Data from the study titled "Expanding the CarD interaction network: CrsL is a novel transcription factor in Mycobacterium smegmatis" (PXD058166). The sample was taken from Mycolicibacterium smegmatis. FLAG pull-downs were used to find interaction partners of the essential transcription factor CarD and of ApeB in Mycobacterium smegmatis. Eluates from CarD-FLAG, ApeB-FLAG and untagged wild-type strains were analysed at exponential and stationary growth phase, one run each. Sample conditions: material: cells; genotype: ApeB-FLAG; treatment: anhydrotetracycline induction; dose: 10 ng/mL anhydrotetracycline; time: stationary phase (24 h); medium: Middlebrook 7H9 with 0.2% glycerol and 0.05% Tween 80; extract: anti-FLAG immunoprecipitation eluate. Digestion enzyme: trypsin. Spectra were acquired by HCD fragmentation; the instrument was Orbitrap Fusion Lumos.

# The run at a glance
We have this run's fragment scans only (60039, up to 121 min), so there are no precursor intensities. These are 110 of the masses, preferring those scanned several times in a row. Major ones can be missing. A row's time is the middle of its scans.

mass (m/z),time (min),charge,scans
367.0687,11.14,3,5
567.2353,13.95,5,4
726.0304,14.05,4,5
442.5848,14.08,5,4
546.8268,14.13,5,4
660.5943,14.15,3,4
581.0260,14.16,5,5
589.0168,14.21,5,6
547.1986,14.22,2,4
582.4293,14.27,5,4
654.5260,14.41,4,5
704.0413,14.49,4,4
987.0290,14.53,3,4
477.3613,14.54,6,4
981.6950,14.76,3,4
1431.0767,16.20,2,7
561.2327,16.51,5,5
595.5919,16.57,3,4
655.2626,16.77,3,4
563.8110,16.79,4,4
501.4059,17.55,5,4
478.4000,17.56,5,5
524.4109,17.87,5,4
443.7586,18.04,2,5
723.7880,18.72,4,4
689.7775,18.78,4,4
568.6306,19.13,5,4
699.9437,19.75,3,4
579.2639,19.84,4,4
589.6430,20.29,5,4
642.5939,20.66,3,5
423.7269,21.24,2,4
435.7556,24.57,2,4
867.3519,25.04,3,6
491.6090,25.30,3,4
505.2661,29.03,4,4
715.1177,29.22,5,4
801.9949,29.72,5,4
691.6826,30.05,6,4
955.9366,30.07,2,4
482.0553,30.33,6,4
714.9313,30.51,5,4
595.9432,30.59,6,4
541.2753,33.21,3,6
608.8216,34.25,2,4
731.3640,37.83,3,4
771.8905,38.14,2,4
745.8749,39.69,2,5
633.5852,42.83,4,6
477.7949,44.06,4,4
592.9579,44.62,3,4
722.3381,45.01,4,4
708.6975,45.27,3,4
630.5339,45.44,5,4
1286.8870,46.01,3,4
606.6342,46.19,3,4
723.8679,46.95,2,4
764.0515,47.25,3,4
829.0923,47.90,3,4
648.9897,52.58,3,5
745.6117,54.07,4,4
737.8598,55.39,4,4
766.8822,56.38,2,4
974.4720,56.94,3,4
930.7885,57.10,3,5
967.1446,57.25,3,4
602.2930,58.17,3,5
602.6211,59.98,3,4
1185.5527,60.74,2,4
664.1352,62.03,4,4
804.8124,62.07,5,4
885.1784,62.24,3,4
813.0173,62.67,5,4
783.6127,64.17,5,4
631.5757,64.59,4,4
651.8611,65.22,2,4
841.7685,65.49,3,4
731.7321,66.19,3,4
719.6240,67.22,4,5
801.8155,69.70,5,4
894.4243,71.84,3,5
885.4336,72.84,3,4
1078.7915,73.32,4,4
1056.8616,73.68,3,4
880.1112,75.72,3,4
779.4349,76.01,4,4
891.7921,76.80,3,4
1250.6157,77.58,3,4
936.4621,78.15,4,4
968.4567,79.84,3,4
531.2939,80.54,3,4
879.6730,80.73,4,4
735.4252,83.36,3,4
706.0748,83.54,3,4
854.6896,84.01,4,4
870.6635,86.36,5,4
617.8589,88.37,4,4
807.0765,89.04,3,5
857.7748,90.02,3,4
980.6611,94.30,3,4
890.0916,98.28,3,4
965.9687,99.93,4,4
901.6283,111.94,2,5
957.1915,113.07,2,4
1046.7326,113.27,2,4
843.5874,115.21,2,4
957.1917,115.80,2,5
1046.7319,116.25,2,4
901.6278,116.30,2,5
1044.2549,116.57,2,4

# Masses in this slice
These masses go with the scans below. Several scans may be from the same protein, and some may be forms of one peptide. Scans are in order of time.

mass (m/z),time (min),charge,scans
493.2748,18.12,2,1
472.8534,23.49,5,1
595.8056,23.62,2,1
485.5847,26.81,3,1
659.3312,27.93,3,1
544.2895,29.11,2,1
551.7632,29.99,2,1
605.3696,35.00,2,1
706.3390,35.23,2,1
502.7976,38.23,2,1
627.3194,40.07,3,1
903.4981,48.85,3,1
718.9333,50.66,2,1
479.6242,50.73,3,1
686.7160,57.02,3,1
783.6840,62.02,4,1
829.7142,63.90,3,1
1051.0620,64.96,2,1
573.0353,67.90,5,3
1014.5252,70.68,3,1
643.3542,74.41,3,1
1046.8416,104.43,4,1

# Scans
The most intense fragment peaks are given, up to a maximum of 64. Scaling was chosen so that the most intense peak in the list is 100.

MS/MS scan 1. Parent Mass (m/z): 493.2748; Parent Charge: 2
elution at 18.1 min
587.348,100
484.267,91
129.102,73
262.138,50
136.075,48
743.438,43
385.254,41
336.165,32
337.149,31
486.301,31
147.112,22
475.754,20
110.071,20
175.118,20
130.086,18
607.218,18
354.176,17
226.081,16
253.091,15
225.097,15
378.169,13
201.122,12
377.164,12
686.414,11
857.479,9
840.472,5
Best hit: QNGVTTPLR (confidence 0.99)
Ion assignments:
587.348,100 "y5"
484.267,91 "precursor-H2O++"
129.102,73 "unassigned"
262.138,50 "unassigned"
136.075,48 "unassigned"
743.438,43 "y7"
385.254,41 "y3"
336.165,32 "unassigned"
337.149,31 "unassigned"
486.301,31 "y4"
147.112,22 "unassigned"
475.754,20 "unassigned"
110.071,20 "unassigned"
175.118,20 "y1"
130.086,18 "unassigned"
607.218,18 "unassigned"
354.176,17 "unassigned"
226.081,16 "b2-NH3"
253.091,15 "unassigned"
225.097,15 "b2-H2O"
378.169,13 "unassigned"
201.122,12 "int. VT"
377.164,12 "unassigned"
686.414,11 "y6"
857.479,9 "y8"
840.472,5 "unassigned"

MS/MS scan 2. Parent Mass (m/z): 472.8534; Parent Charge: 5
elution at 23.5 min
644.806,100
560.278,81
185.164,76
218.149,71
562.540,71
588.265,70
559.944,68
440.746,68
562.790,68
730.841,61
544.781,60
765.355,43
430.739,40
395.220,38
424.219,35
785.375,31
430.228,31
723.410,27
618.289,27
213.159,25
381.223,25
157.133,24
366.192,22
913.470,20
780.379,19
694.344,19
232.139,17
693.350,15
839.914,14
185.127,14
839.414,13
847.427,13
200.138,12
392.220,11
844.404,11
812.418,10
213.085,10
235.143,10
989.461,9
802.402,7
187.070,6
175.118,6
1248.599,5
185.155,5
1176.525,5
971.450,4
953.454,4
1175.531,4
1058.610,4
Best hit: LAVLRPGEHVLGEEEGGKQEGR (confidence 0.90)
Ion assignments:
644.806,100 "y12++"
560.278,81 "unassigned"
185.164,76 "unassigned"
218.149,71 "unassigned"
562.540,71 "unassigned"
588.265,70 "y11++"
559.944,68 "unassigned"
440.746,68 "unassigned"
562.790,68 "unassigned"
730.841,61 "unassigned"
544.781,60 "unassigned"
765.355,43 "unassigned"
430.739,40 "unassigned"
395.220,38 "unassigned"
424.219,35 "unassigned"
785.375,31 "unassigned"
430.228,31 "unassigned"
723.410,27 "unassigned"
618.289,27 "unassigned"
213.159,25 "unassigned"
381.223,25 "unassigned"
157.133,24 "a2"
366.192,22 "y7++"
913.470,20 "unassigned"
780.379,19 "unassigned"
694.344,19 "y13++"
232.139,17 "y2"
693.350,15 "unassigned"
839.914,14 "unassigned"
185.127,14 "b2"
839.414,13 "unassigned"
847.427,13 "unassigned"
200.138,12 "unassigned"
392.220,11 "unassigned"
844.404,11 "unassigned"
812.418,10 "unassigned"
213.085,10 "unassigned"
235.143,10 "unassigned"
989.461,9 "y9"
802.402,7 "unassigned"
187.070,6 "unassigned"
175.118,6 "y1"
1248.599,5 "unassigned"
185.155,5 "unassigned"
1176.525,5 "y11 iso1"
971.450,4 "y9-H2O"
953.454,4 "unassigned"
1175.531,4 "y11"
1058.610,4 "unassigned"

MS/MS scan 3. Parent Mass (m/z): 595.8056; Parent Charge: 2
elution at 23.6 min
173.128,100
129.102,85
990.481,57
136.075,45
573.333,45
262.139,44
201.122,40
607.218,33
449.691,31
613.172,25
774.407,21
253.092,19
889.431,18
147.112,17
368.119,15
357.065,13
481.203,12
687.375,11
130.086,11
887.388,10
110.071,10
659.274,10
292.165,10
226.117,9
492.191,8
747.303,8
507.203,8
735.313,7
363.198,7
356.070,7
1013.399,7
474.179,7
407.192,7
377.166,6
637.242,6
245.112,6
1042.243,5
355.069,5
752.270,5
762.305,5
Best hit: TVTDSNPLTSR (confidence 0.99)
Ion assignments:
173.128,100 "a2"
129.102,85 "unassigned"
990.481,57 "y9"
136.075,45 "unassigned"
573.333,45 "y5"
262.139,44 "unassigned"
201.122,40 "b2"
607.218,33 "unassigned"
449.691,31 "unassigned"
613.172,25 "unassigned"
774.407,21 "y7"
253.092,19 "unassigned"
889.431,18 "y8"
147.112,17 "unassigned"
368.119,15 "unassigned"
357.065,13 "unassigned"
481.203,12 "unassigned"
687.375,11 "y6"
130.086,11 "unassigned"
887.388,10 "unassigned"
110.071,10 "unassigned"
659.274,10 "unassigned"
292.165,10 "unassigned"
226.117,9 "unassigned"
492.191,8 "unassigned"
747.303,8 "unassigned"
507.203,8 "unassigned"
735.313,7 "unassigned"
363.198,7 "y3"
356.070,7 "unassigned"
1013.399,7 "unassigned"
474.179,7 "unassigned"
407.192,7 "unassigned"
377.166,6 "unassigned"
637.242,6 "unassigned"
245.112,6 "unassigned"
1042.243,5 "unassigned"
355.069,5 "unassigned"
752.270,5 "unassigned"
762.305,5 "unassigned"

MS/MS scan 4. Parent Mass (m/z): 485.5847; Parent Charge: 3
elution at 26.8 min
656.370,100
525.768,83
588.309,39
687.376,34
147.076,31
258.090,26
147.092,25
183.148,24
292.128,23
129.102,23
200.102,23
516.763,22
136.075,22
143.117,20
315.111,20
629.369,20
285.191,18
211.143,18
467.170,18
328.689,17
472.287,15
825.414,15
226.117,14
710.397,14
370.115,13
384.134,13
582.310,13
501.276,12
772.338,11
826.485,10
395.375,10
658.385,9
Best hit: SGFLPQDHTPTVR (confidence 0.90)
Ion assignments:
656.370,100 "unassigned"
525.768,83 "y9++"
588.309,39 "unassigned"
687.376,34 "unassigned"
147.076,31 "unassigned"
258.090,26 "unassigned"
147.092,25 "unassigned"
183.148,24 "unassigned"
292.128,23 "b3"
129.102,23 "unassigned"
200.102,23 "unassigned"
516.763,22 "y9-H2O++"
136.075,22 "unassigned"
143.117,20 "unassigned"
315.111,20 "unassigned"
629.369,20 "unassigned"
285.191,18 "unassigned"
211.143,18 "unassigned"
467.170,18 "unassigned"
328.689,17 "unassigned"
472.287,15 "y4"
825.414,15 "y7"
226.117,14 "unassigned"
710.397,14 "y6"
370.115,13 "unassigned"
384.134,13 "unassigned"
582.310,13 "y10++"
501.276,12 "unassigned"
772.338,11 "unassigned"
826.485,10 "unassigned"
395.375,10 "unassigned"
658.385,9 "unassigned"

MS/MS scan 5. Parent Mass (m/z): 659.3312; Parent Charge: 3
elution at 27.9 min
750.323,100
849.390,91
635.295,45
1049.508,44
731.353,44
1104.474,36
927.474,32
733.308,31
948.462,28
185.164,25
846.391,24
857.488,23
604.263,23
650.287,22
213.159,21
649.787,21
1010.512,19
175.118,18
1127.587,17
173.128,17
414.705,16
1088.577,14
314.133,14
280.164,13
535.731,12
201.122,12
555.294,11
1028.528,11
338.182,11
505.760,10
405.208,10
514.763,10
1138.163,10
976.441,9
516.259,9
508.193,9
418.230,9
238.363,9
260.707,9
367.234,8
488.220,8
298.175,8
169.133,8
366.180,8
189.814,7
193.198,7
Best hit: TKSTPTDPVTVVDTETER (confidence 0.99)
Ion assignments:
750.323,100 "y6"
849.390,91 "y7"
635.295,45 "y5"
1049.508,44 "y9"
731.353,44 "b7"
1104.474,36 "unassigned"
927.474,32 "b9"
733.308,31 "unassigned"
948.462,28 "y8"
185.164,25 "unassigned"
846.391,24 "unassigned"
857.488,23 "unassigned"
604.263,23 "unassigned"
650.287,22 "unassigned"
213.159,21 "unassigned"
649.787,21 "unassigned"
1010.512,19 "b10-H2O"
175.118,18 "y1"
1127.587,17 "b11"
173.128,17 "int. VT-CO"
414.705,16 "b8++"
1088.577,14 "unassigned"
314.133,14 "int. PTD"
280.164,13 "int. PVT-H2O"
535.731,12 "unassigned"
201.122,12 "int. VT"
555.294,11 "b11-H2O++"
1028.528,11 "b10"
338.182,11 "unassigned"
505.760,10 "b10-H2O++"
405.208,10 "y3"
514.763,10 "b10++"
1138.163,10 "unassigned"
976.441,9 "unassigned"
516.259,9 "unassigned"
508.193,9 "unassigned"
418.230,9 "b4"
238.363,9 "unassigned"
260.707,9 "unassigned"
367.234,8 "unassigned"
488.220,8 "unassigned"
298.175,8 "int. PVT"
169.133,8 "unassigned"
366.180,8 "b7++"
189.814,7 "unassigned"
193.198,7 "unassigned"
Likely co-fragmented peptide: LVEELEADENR [z=2] - 213.16 = b2 | 604.26 = y5 | 733.31 = y6 | 846.39 = y7 | 1104.47 = y9

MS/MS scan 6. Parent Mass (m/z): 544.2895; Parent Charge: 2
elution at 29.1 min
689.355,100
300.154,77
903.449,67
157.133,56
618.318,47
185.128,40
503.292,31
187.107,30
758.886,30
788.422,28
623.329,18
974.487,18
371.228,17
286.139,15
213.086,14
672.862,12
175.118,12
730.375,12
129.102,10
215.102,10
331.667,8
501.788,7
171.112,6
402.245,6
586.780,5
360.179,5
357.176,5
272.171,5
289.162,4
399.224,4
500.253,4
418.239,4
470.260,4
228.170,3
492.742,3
Best hit: LADVADTLNR (confidence 0.99)
Ion assignments:
689.355,100 "y6"
300.154,77 "b3"
903.449,67 "y8"
157.133,56 "a2"
618.318,47 "y5"
185.128,40 "b2"
503.292,31 "y4"
187.107,30 "int. DV-CO"
758.886,30 "unassigned"
788.422,28 "y7"
623.329,18 "unassigned"
974.487,18 "y9"
371.228,17 "a4"
286.139,15 "int. ADV"
213.086,14 "unassigned"
672.862,12 "unassigned"
175.118,12 "y1"
730.375,12 "unassigned"
129.102,10 "unassigned"
215.102,10 "int. DV"
331.667,8 "unassigned"
501.788,7 "unassigned"
171.112,6 "int. VA"
402.245,6 "y3"
586.780,5 "unassigned"
360.179,5 "unassigned"
357.176,5 "int. ADVA"
272.171,5 "unassigned"
289.162,4 "y2"
399.224,4 "b4"
500.253,4 "unassigned"
418.239,4 "unassigned"
470.260,4 "b5"
228.170,3 "unassigned"
492.742,3 "unassigned"

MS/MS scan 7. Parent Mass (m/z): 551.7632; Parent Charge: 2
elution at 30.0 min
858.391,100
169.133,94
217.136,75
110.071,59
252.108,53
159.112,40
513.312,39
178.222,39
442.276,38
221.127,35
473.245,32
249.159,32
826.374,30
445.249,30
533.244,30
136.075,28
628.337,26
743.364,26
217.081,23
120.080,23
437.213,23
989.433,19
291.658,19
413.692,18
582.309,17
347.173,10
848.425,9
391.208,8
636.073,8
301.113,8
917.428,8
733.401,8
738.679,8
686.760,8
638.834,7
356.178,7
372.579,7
Best hit: LMDDDAPLGR (confidence 0.99)
Ion assignments:
858.391,100 "y8"
169.133,94 "unassigned"
217.136,75 "a2"
110.071,59 "unassigned"
252.108,53 "unassigned"
159.112,40 "unassigned"
513.312,39 "y5"
178.222,39 "unassigned"
442.276,38 "y4"
221.127,35 "unassigned"
473.245,32 "unassigned"
249.159,32 "unassigned"
826.374,30 "unassigned"
445.249,30 "unassigned"
533.244,30 "unassigned"
136.075,28 "unassigned"
628.337,26 "y6"
743.364,26 "y7"
217.081,23 "unassigned"
120.080,23 "unassigned"
437.213,23 "unassigned"
989.433,19 "y9"
291.658,19 "unassigned"
413.692,18 "unassigned"
582.309,17 "unassigned"
347.173,10 "unassigned"
848.425,9 "unassigned"
391.208,8 "unassigned"
636.073,8 "unassigned"
301.113,8 "unassigned"
917.428,8 "unassigned"
733.401,8 "unassigned"
738.679,8 "unassigned"
686.760,8 "unassigned"
638.834,7 "unassigned"
356.178,7 "unassigned"
372.579,7 "unassigned"

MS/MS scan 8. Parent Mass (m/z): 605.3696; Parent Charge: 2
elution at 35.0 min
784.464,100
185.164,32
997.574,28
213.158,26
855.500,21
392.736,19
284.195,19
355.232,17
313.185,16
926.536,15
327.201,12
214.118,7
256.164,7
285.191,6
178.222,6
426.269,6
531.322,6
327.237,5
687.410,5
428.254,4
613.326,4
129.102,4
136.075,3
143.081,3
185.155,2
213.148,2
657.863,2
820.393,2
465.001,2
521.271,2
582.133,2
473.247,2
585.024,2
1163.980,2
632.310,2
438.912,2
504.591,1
Best hit: VIAAAPGVATALR (confidence 0.99)
Ion assignments:
784.464,100 "y8"
185.164,32 "a2"
997.574,28 "y11"
213.158,26 "b2"
855.500,21 "y9"
392.736,19 "y8++"
284.195,19 "b3"
355.232,17 "b4"
313.185,16 "unassigned"
926.536,15 "y10"
327.201,12 "int. IAAA"
214.118,7 "int. AAA"
256.164,7 "int. IAA"
285.191,6 "unassigned"
178.222,6 "unassigned"
426.269,6 "b5"
531.322,6 "y5"
327.237,5 "a4"
687.410,5 "y7"
428.254,4 "y9++"
613.326,4 "unassigned"
129.102,4 "unassigned"
136.075,3 "unassigned"
143.081,3 "int. AA"
185.155,2 "unassigned"
213.148,2 "unassigned"
657.863,2 "unassigned"
820.393,2 "unassigned"
465.001,2 "unassigned"
521.271,2 "unassigned"
582.133,2 "unassigned"
473.247,2 "unassigned"
585.024,2 "unassigned"
1163.980,2 "unassigned"
632.310,2 "unassigned"
438.912,2 "unassigned"
504.591,1 "unassigned"

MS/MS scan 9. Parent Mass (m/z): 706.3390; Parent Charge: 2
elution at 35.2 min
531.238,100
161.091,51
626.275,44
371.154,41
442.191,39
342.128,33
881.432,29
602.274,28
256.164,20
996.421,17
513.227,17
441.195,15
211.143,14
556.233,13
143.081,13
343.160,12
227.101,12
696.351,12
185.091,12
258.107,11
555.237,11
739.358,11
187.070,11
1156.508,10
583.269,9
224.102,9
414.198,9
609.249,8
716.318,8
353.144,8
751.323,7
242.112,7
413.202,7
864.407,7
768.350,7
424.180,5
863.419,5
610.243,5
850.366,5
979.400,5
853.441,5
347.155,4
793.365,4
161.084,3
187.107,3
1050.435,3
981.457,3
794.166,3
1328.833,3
Best hit: AALPEDVNAPSGEAA (confidence 0.99)
Ion assignments:
531.238,100 "y6"
161.091,51 "y2"
626.275,44 "int. PEDVNA"
371.154,41 "int. PSGE"
442.191,39 "int. PSGEA"
342.128,33 "int. PED"
881.432,29 "b9"
602.274,28 "y7"
256.164,20 "b3"
996.421,17 "unassigned"
513.227,17 "y6-H2O"
441.195,15 "int. PEDV"
211.143,14 "int. LP"
556.233,13 "unassigned"
143.081,13 "b2"
343.160,12 "unassigned"
227.101,12 "int. PE"
696.351,12 "b7"
185.091,12 "int. PS"
258.107,11 "int. GEA"
555.237,11 "int. PEDVN"
739.358,11 "unassigned"
187.070,11 "int. GE"
1156.508,10 "y12"
583.269,9 "unassigned"
224.102,9 "int. PSG-H2O"
414.198,9 "unassigned"
609.249,8 "unassigned"
716.318,8 "y8"
353.144,8 "unassigned"
751.323,7 "unassigned"
242.112,7 "int. PSG"
413.202,7 "unassigned"
864.407,7 "b9-NH3"
768.350,7 "unassigned"
424.180,5 "unassigned"
863.419,5 "b9-H2O"
610.243,5 "unassigned"
850.366,5 "unassigned"
979.400,5 "unassigned"
853.441,5 "a9"
347.155,4 "y4"
793.365,4 "b8-NH3"
161.084,3 "unassigned"
187.107,3 "unassigned"
1050.435,3 "unassigned"
981.457,3 "unassigned"
794.166,3 "unassigned"
1328.833,3 "unassigned"

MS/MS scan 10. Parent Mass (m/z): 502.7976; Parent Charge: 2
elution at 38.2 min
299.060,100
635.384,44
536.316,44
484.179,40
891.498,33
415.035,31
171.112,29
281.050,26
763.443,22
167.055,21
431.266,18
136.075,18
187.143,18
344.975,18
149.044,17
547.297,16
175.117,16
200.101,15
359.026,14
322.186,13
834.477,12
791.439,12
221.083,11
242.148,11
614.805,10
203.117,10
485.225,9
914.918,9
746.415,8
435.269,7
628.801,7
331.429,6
Best hit: LGAQVTIFR (confidence 0.99)
Ion assignments:
299.060,100 "unassigned"
635.384,44 "y5"
536.316,44 "y4"
484.179,40 "unassigned"
891.498,33 "y8"
415.035,31 "unassigned"
171.112,29 "b2"
281.050,26 "unassigned"
763.443,22 "y6"
167.055,21 "unassigned"
431.266,18 "unassigned"
136.075,18 "unassigned"
187.143,18 "unassigned"
344.975,18 "unassigned"
149.044,17 "unassigned"
547.297,16 "unassigned"
175.117,16 "y1"
200.101,15 "unassigned"
359.026,14 "unassigned"
322.186,13 "y2"
834.477,12 "y7"
791.439,12 "unassigned"
221.083,11 "unassigned"
242.148,11 "b3"
614.805,10 "unassigned"
203.117,10 "unassigned"
485.225,9 "unassigned"
914.918,9 "unassigned"
746.415,8 "y6-NH3"
435.269,7 "y3"
628.801,7 "unassigned"
331.429,6 "unassigned"

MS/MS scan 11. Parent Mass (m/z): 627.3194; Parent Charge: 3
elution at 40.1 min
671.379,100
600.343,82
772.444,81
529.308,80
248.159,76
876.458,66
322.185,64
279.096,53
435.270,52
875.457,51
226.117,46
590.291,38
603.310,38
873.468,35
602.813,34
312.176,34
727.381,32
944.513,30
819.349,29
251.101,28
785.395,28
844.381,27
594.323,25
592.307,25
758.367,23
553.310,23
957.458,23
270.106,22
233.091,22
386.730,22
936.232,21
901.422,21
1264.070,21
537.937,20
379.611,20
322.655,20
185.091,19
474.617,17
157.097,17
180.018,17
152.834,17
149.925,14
Best hit: YDASETVAVATTAAPSVAR (confidence 0.90)
Ion assignments:
671.379,100 "y7"
600.343,82 "y6"
772.444,81 "unassigned"
529.308,80 "y5"
248.159,76 "unassigned"
876.458,66 "unassigned"
322.185,64 "unassigned"
279.096,53 "b2"
435.270,52 "unassigned"
875.457,51 "unassigned"
226.117,46 "unassigned"
590.291,38 "unassigned"
603.310,38 "unassigned"
873.468,35 "y9"
602.813,34 "unassigned"
312.176,34 "unassigned"
727.381,32 "unassigned"
944.513,30 "y10"
819.349,29 "b8-H2O"
251.101,28 "a2"
785.395,28 "unassigned"
844.381,27 "unassigned"
594.323,25 "unassigned"
592.307,25 "unassigned"
758.367,23 "unassigned"
553.310,23 "unassigned"
957.458,23 "unassigned"
270.106,22 "unassigned"
233.091,22 "unassigned"
386.730,22 "unassigned"
936.232,21 "unassigned"
901.422,21 "unassigned"
1264.070,21 "unassigned"
537.937,20 "unassigned"
379.611,20 "unassigned"
322.655,20 "unassigned"
185.091,19 "unassigned"
474.617,17 "unassigned"
157.097,17 "unassigned"
180.018,17 "unassigned"
152.834,17 "unassigned"
149.925,14 "unassigned"

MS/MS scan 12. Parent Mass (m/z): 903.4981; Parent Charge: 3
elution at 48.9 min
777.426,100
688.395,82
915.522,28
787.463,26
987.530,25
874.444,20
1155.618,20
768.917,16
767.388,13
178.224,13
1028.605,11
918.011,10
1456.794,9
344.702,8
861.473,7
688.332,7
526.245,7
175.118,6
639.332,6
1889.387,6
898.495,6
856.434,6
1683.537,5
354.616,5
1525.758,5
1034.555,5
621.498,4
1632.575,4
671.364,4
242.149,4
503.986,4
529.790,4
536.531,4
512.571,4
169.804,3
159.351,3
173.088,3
Best hit: LKEDSTTVLPAPPTTELQVPTTTLR (confidence 0.90)
Ion assignments:
777.426,100 "y14++"
688.395,82 "y6"
915.522,28 "y8"
787.463,26 "y7"
987.530,25 "b9"
874.444,20 "b8"
1155.618,20 "b11"
768.917,16 "y14-NH3++"
767.388,13 "unassigned"
178.224,13 "unassigned"
1028.605,11 "y9"
918.011,10 "y17++"
1456.794,9 "y13"
344.702,8 "y6++"
861.473,7 "y16++"
688.332,7 "unassigned"
526.245,7 "int. PPTTE"
175.118,6 "y1"
639.332,6 "int. PPTTEL"
1889.387,6 "unassigned"
898.495,6 "y8-NH3"
856.434,6 "b8-H2O"
1683.537,5 "unassigned"
354.616,5 "unassigned"
1525.758,5 "unassigned"
1034.555,5 "unassigned"
621.498,4 "unassigned"
1632.575,4 "unassigned"
671.364,4 "y6-NH3"
242.149,4 "int. LQ"
503.986,4 "unassigned"
529.790,4 "unassigned"
536.531,4 "unassigned"
512.571,4 "unassigned"
169.804,3 "unassigned"
159.351,3 "unassigned"
173.088,3 "unassigned"

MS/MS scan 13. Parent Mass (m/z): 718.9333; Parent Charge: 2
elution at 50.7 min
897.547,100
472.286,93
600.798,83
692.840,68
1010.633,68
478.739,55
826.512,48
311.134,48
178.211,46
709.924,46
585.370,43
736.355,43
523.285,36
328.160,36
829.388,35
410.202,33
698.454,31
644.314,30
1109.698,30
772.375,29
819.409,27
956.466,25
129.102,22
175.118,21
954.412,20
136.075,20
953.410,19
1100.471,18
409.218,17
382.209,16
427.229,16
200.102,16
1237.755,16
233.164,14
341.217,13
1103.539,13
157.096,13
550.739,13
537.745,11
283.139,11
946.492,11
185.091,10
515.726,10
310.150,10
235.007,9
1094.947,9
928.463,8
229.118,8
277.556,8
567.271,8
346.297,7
Best hit: QAQVLAQILPTVR (confidence 0.99)
Ion assignments:
897.547,100 "y8"
472.286,93 "y4"
600.798,83 "unassigned"
692.840,68 "unassigned"
1010.633,68 "y9"
478.739,55 "unassigned"
826.512,48 "y7"
311.134,48 "b3-NH3"
178.211,46 "unassigned"
709.924,46 "precursor-H2O++"
585.370,43 "y5"
736.355,43 "unassigned"
523.285,36 "b5-NH3"
328.160,36 "b3"
829.388,35 "unassigned"
410.202,33 "b4-NH3"
698.454,31 "y6"
644.314,30 "unassigned"
1109.698,30 "y10"
772.375,29 "unassigned"
819.409,27 "unassigned"
956.466,25 "unassigned"
129.102,22 "unassigned"
175.118,21 "y1"
954.412,20 "unassigned"
136.075,20 "unassigned"
953.410,19 "unassigned"
1100.471,18 "unassigned"
409.218,17 "b4-H2O"
382.209,16 "unassigned"
427.229,16 "b4"
200.102,16 "b2"
1237.755,16 "y11"
233.164,14 "unassigned"
341.217,13 "y6-NH3++"
1103.539,13 "unassigned"
157.096,13 "unassigned"
550.739,13 "unassigned"
537.745,11 "unassigned"
283.139,11 "unassigned"
946.492,11 "unassigned"
185.091,10 "unassigned"
515.726,10 "unassigned"
310.150,10 "b3-H2O"
235.007,9 "unassigned"
1094.947,9 "unassigned"
928.463,8 "unassigned"
229.118,8 "unassigned"
277.556,8 "unassigned"
567.271,8 "unassigned"
346.297,7 "unassigned"
Likely co-fragmented peptide: AASPHSLC[Carbamidomethyl]EFIDASPSPFHVC[Carbamidomethyl]ATAAAR [z=4] - 819.41 = y8 | 953.41 = b9 | 956.47 = y9 | 1103.54 = y10

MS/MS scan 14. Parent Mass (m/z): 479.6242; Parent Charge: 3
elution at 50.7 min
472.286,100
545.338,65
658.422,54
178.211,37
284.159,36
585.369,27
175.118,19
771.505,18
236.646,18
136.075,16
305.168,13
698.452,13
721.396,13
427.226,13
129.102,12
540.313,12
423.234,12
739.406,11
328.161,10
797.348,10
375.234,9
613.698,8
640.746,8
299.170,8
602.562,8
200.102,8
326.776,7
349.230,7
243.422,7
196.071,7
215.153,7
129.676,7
The same neutral mass as scan 13, at another charge and at about the same time. Shared peaks include scan 13's b2, b3, b4, y1, y4, y5 and y6.
Best hit: QAQVLAQILPTVR (confidence 0.99)
Ion assignments:
472.286,100 "y4"
545.338,65 "unassigned"
658.422,54 "unassigned"
178.211,37 "unassigned"
284.159,36 "unassigned"
585.369,27 "y5"
175.118,19 "y1"
771.505,18 "unassigned"
236.646,18 "y4++"
136.075,16 "unassigned"
305.168,13 "unassigned"
698.452,13 "y6"
721.396,13 "b7-H2O"
427.226,13 "b4"
129.102,12 "unassigned"
540.313,12 "b5"
423.234,12 "unassigned"
739.406,11 "b7"
328.161,10 "b3"
797.348,10 "unassigned"
375.234,9 "y3"
613.698,8 "unassigned"
640.746,8 "unassigned"
299.170,8 "int. AQV"
602.562,8 "unassigned"
200.102,8 "b2"
326.776,7 "unassigned"
349.230,7 "unassigned"
243.422,7 "unassigned"
196.071,7 "unassigned"
215.153,7 "unassigned"
129.676,7 "unassigned"

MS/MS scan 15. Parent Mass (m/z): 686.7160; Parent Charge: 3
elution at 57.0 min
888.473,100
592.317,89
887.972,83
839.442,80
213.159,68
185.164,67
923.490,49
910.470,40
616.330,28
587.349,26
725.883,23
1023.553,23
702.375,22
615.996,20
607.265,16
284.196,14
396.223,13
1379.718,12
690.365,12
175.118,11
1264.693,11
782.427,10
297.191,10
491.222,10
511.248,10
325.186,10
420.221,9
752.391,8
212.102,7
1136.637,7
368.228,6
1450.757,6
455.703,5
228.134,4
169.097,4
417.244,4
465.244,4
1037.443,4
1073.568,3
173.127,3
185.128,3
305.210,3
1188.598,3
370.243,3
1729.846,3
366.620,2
Best hit: VIAPGGLADQLLAHDGLIER (confidence 0.99)
Ion assignments:
888.473,100 "y17++ iso1"
592.317,89 "y17+++"
887.972,83 "y17++"
839.442,80 "unassigned"
213.159,68 "b2"
185.164,67 "a2"
923.490,49 "y18++"
910.470,40 "y8"
616.330,28 "y18+++ iso1"
587.349,26 "y5"
725.883,23 "y13++"
1023.553,23 "y9"
702.375,22 "y6"
615.996,20 "y18+++"
607.265,16 "unassigned"
284.196,14 "b3"
396.223,13 "int. PGGLA"
1379.718,12 "y12"
690.365,12 "y12++"
175.118,11 "y1"
1264.693,11 "y11"
782.427,10 "y14++"
297.191,10 "unassigned"
491.222,10 "unassigned"
511.248,10 "int. PGGLAD"
325.186,10 "int. PGGL"
420.221,9 "y7++"
752.391,8 "unassigned"
212.102,7 "int. PGG"
1136.637,7 "y10"
368.228,6 "unassigned"
1450.757,6 "y13"
455.703,5 "unassigned"
228.134,4 "int. GGL"
169.097,4 "int. AP"
417.244,4 "y3"
465.244,4 "unassigned"
1037.443,4 "unassigned"
1073.568,3 "unassigned"
173.127,3 "unassigned"
185.128,3 "int. IA"
305.210,3 "unassigned"
1188.598,3 "unassigned"
370.243,3 "unassigned"
1729.846,3 "unassigned"
366.620,2 "unassigned"

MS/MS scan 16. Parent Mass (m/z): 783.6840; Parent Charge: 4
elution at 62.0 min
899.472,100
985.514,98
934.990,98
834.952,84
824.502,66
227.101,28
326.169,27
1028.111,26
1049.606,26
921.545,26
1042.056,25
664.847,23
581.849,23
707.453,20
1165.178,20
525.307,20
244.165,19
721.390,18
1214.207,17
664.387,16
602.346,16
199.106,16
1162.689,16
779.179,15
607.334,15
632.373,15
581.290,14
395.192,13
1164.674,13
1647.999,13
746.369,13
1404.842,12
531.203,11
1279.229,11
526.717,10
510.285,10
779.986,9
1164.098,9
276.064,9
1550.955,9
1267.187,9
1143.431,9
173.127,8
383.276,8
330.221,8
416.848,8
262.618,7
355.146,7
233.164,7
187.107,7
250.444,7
Best hit: LLRPGGLVDQLTAEGGLLDRLTAENGPVTR (confidence 0.90)
Ion assignments:
899.472,100 "y17++"
985.514,98 "y19++"
934.990,98 "y18++"
834.952,84 "y16++"
824.502,66 "unassigned"
227.101,28 "unassigned"
326.169,27 "unassigned"
1028.111,26 "unassigned"
1049.606,26 "b10"
921.545,26 "b9"
1042.056,25 "y20++"
664.847,23 "y12++"
581.849,23 "b11++"
707.453,20 "b7"
1165.178,20 "unassigned"
525.307,20 "b10++"
244.165,19 "unassigned"
721.390,18 "y13++"
1214.207,17 "unassigned"
664.387,16 "unassigned"
602.346,16 "unassigned"
199.106,16 "unassigned"
1162.689,16 "b11"
779.179,15 "precursor-H2O++++"
607.334,15 "y11++"
632.373,15 "b12++"
581.290,14 "unassigned"
395.192,13 "unassigned"
1164.674,13 "unassigned"
1647.999,13 "unassigned"
746.369,13 "unassigned"
1404.842,12 "unassigned"
531.203,11 "unassigned"
1279.229,11 "unassigned"
526.717,10 "unassigned"
510.285,10 "unassigned"
779.986,9 "unassigned"
1164.098,9 "unassigned"
276.064,9 "unassigned"
1550.955,9 "unassigned"
1267.187,9 "unassigned"
1143.431,9 "unassigned"
173.127,8 "unassigned"
383.276,8 "b3"
330.221,8 "unassigned"
416.848,8 "unassigned"
262.618,7 "unassigned"
355.146,7 "unassigned"
233.164,7 "unassigned"
187.107,7 "unassigned"
250.444,7 "unassigned"

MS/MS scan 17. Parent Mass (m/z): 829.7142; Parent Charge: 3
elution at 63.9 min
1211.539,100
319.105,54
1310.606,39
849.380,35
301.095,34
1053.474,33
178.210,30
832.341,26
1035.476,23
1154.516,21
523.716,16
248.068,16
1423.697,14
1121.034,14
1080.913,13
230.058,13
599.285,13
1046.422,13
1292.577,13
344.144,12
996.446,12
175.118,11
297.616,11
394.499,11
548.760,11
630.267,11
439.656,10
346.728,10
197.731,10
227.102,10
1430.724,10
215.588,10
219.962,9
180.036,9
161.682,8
Best hit: C[Carbamidomethyl]SAVDDLAMTLVGTGFSYSHEAR (confidence 0.99)
Ion assignments:
1211.539,100 "y11"
319.105,54 "b3"
1310.606,39 "y12"
849.380,35 "y7"
301.095,34 "b3-H2O"
1053.474,33 "y9"
178.210,30 "unassigned"
832.341,26 "b8"
1035.476,23 "y19++"
1154.516,21 "y10"
523.716,16 "unassigned"
248.068,16 "b2"
1423.697,14 "y13"
1121.034,14 "unassigned"
1080.913,13 "unassigned"
230.058,13 "b2-H2O"
599.285,13 "y5"
1046.422,13 "b10-H2O"
1292.577,13 "unassigned"
344.144,12 "int. DDL"
996.446,12 "y8"
175.118,11 "y1"
297.616,11 "unassigned"
394.499,11 "unassigned"
548.760,11 "unassigned"
630.267,11 "unassigned"
439.656,10 "unassigned"
346.728,10 "unassigned"
197.731,10 "unassigned"
227.102,10 "unassigned"
1430.724,10 "unassigned"
215.588,10 "unassigned"
219.962,9 "unassigned"
180.036,9 "unassigned"
161.682,8 "unassigned"

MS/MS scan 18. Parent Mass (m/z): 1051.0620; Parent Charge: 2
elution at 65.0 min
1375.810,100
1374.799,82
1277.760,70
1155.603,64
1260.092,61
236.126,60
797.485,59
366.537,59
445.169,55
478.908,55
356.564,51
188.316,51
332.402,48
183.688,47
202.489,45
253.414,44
Best hit: EYFVGMPAPAGAIGAIGPLAAK (confidence 0.50); something else (confidence 0.50)
Ion assignments:
1375.810,100 "y16 iso1"
1374.799,82 "y16"
1277.760,70 "y15"
1155.603,64 "unassigned"
1260.092,61 "unassigned"
236.126,60 "unassigned"
797.485,59 "y9"
366.537,59 "unassigned"
445.169,55 "unassigned"
478.908,55 "unassigned"
356.564,51 "unassigned"
188.316,51 "unassigned"
332.402,48 "unassigned"
183.688,47 "unassigned"
202.489,45 "unassigned"
253.414,44 "unassigned"

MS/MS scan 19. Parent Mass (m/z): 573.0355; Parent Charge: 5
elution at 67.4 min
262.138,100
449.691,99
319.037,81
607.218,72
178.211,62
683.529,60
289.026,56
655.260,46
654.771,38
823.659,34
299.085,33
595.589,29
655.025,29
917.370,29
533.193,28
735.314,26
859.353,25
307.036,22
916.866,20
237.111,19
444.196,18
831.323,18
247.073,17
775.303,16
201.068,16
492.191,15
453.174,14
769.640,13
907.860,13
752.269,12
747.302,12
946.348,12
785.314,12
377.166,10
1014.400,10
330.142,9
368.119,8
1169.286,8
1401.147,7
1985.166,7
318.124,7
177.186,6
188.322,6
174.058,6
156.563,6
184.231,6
Best hit: unknown

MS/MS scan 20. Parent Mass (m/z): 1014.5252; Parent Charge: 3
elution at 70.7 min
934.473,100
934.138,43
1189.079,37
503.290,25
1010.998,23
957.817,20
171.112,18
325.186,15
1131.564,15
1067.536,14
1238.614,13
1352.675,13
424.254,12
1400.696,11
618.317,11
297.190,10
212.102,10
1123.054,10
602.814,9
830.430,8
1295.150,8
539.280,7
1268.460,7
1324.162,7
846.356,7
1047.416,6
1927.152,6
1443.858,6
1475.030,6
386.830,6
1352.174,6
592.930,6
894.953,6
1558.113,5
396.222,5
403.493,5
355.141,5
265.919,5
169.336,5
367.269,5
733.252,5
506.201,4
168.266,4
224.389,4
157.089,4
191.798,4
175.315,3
Best hit: AVAPGGLVDQITMEGGLLDRLTTDDGALSR (confidence 0.99)
Ion assignments:
934.473,100 "y27+++ iso1"
934.138,43 "y27+++"
1189.079,37 "y22++"
503.290,25 "y5"
1010.998,23 "y19++"
957.817,20 "y28+++"
171.112,18 "b2"
325.186,15 "int. VAPG"
1131.564,15 "y21++"
1067.536,14 "y20++"
1238.614,13 "y23++"
1352.675,13 "y26++ iso1"
424.254,12 "int. PGGLV"
1400.696,11 "y27++"
618.317,11 "y6"
297.190,10 "unassigned"
212.102,10 "int. PGG"
1123.054,10 "y21-NH3++"
602.814,9 "y11++"
830.430,8 "y16++"
1295.150,8 "y24++"
539.280,7 "int. PGGLVD"
1268.460,7 "unassigned"
1324.162,7 "unassigned"
846.356,7 "unassigned"
1047.416,6 "unassigned"
1927.152,6 "unassigned"
1443.858,6 "unassigned"
1475.030,6 "unassigned"
386.830,6 "unassigned"
1352.174,6 "y26++"
592.930,6 "unassigned"
894.953,6 "y17++"
1558.113,5 "unassigned"
396.222,5 "b5"
403.493,5 "unassigned"
355.141,5 "unassigned"
265.919,5 "unassigned"
169.336,5 "unassigned"
367.269,5 "unassigned"
733.252,5 "unassigned"
506.201,4 "unassigned"
168.266,4 "unassigned"
224.389,4 "unassigned"
157.089,4 "unassigned"
191.798,4 "unassigned"
175.315,3 "unassigned"

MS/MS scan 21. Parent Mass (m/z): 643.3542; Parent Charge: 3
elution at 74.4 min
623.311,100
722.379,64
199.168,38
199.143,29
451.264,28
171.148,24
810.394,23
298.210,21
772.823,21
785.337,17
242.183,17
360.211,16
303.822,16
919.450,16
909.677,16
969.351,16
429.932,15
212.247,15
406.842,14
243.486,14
Best hit: VVVPDLDGLGAAVVGDYLR (confidence 0.90)
Ion assignments:
623.311,100 "y5"
722.379,64 "y6"
199.168,38 "unassigned"
199.143,29 "b2"
451.264,28 "y3"
171.148,24 "a2"
810.394,23 "unassigned"
298.210,21 "b3"
772.823,21 "unassigned"
785.337,17 "unassigned"
242.183,17 "unassigned"
360.211,16 "unassigned"
303.822,16 "unassigned"
919.450,16 "unassigned"
909.677,16 "unassigned"
969.351,16 "unassigned"
429.932,15 "unassigned"
212.247,15 "unassigned"
406.842,14 "unassigned"
243.486,14 "unassigned"

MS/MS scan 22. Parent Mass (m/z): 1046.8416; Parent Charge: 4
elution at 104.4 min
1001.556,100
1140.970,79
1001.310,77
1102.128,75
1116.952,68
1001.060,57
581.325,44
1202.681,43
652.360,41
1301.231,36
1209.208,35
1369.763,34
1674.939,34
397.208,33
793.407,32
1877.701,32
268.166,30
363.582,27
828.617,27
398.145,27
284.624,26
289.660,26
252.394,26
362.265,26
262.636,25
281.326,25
Best hit: LAPGLEALAPTIDALHDAVITLSQVVNPLSNIADRIPLPR (confidence 0.60); something else (confidence 0.40)
Ion assignments:
1001.556,100 "unassigned"
1140.970,79 "unassigned"
1001.310,77 "unassigned"
1102.128,75 "y20++"
1116.952,68 "y31+++"
1001.060,57 "unassigned"
581.325,44 "b6"
1202.681,43 "unassigned"
652.360,41 "b7"
1301.231,36 "y24++"
1209.208,35 "unassigned"
1369.763,34 "y25++"
1674.939,34 "y15"
397.208,33 "int. PGLE"
793.407,32 "unassigned"
1877.701,32 "unassigned"
268.166,30 "int. PGL"
363.582,27 "unassigned"
828.617,27 "unassigned"
398.145,27 "unassigned"
284.624,26 "unassigned"
289.660,26 "unassigned"
252.394,26 "unassigned"
362.265,26 "unassigned"
262.636,25 "unassigned"
281.326,25 "unassigned"

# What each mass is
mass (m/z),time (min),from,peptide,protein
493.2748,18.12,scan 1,QNGVTTPLR,suhB
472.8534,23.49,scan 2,LAVLRPGEHVLGEEEGGKQEGR,suhB
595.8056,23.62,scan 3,TVTDSNPLTSR,Uncharacterized protein (A0R4L2)
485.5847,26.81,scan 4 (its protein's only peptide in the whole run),SGFLPQDHTPTVR,Conserved hypothetical membrane protein (I7G805) (rests on one peptide)
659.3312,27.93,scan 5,TKSTPTDPVTVVDTETER,suhB
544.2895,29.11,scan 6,LADVADTLNR,Uncharacterized protein (A0R4L2)
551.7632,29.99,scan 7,LMDDDAPLGR,Uncharacterized protein (A0R4L2)
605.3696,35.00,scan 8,VIAAAPGVATALR,suhB
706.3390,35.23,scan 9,AALPEDVNAPSGEAA,rplT
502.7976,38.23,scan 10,LGAQVTIFR,von Willebrand factor type A (I7FKG6)
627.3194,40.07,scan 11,YDASETVAVATTAAPSVAR,DUF7937 domain-containing protein (A0QRP3)
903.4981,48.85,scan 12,LKEDSTTVLPAPPTTELQVPTTTLR,DUF7937 domain-containing protein (A0QRP3)
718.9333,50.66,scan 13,QAQVLAQILPTVR,suhB
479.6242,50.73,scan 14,QAQVLAQILPTVR,suhB
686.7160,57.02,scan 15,VIAPGGLADQLLAHDGLIER,Uncharacterized protein (A0R4L2)
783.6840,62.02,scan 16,LLRPGGLVDQLTAEGGLLDRLTAENGPVTR,Uncharacterized protein (A0R4L2)
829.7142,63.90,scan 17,C[Carbamidomethyl]SAVDDLAMTLVGTGFSYSHEAR,suhB
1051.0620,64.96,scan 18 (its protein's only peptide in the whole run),EYFVGMPAPAGAIGAIGPLAAK (only a guess),"CDP-diacylglycerol--serine O-phosphatidyltransferase (A0QQS5), if the peptide is right (rests on one peptide)"
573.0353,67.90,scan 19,unknown,-
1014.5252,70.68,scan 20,AVAPGGLVDQITMEGGLLDRLTTDDGALSR,Uncharacterized protein (A0R4L2)
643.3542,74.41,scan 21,VVVPDLDGLGAAVVGDYLR,von Willebrand factor type A (I7FKG6)
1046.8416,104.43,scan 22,LAPGLEALAPTIDALHDAVITLSQVVNPLSNIADRIPLPR (uncertain),"Uncharacterized protein (A0R4L2), if the peptide is right"

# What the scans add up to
- Scans 1, 2, 5, 8, 13, 14 and 17: 6 peptides of inositol-phosphate phosphatase (suhB, I7FCA6). These scans cover residues 52-69, 75-96, 157-188, 191-203 and 261-273 of its 283 residues.
- Scans 3, 6, 7, 15, 16 and 20: 6 peptides of Uncharacterized protein (MSMEG_5873, A0R4L2). These scans cover residues 39-49, 71-80, 91-170 and 201-210 of its 272 residues. Scan 22 may belong here too.
- Scans 10 and 21: 2 peptides of von Willebrand factor type A (MSMEI_5359, I7FKG6). These scans cover residues 614-622 and 644-662 of its 666 residues.
- Scans 11 and 12: 2 peptides of DUF7937 domain-containing protein (MSMEG_1189, A0QRP3). These scans cover residues 6-24 and 518-542 of its 560 residues.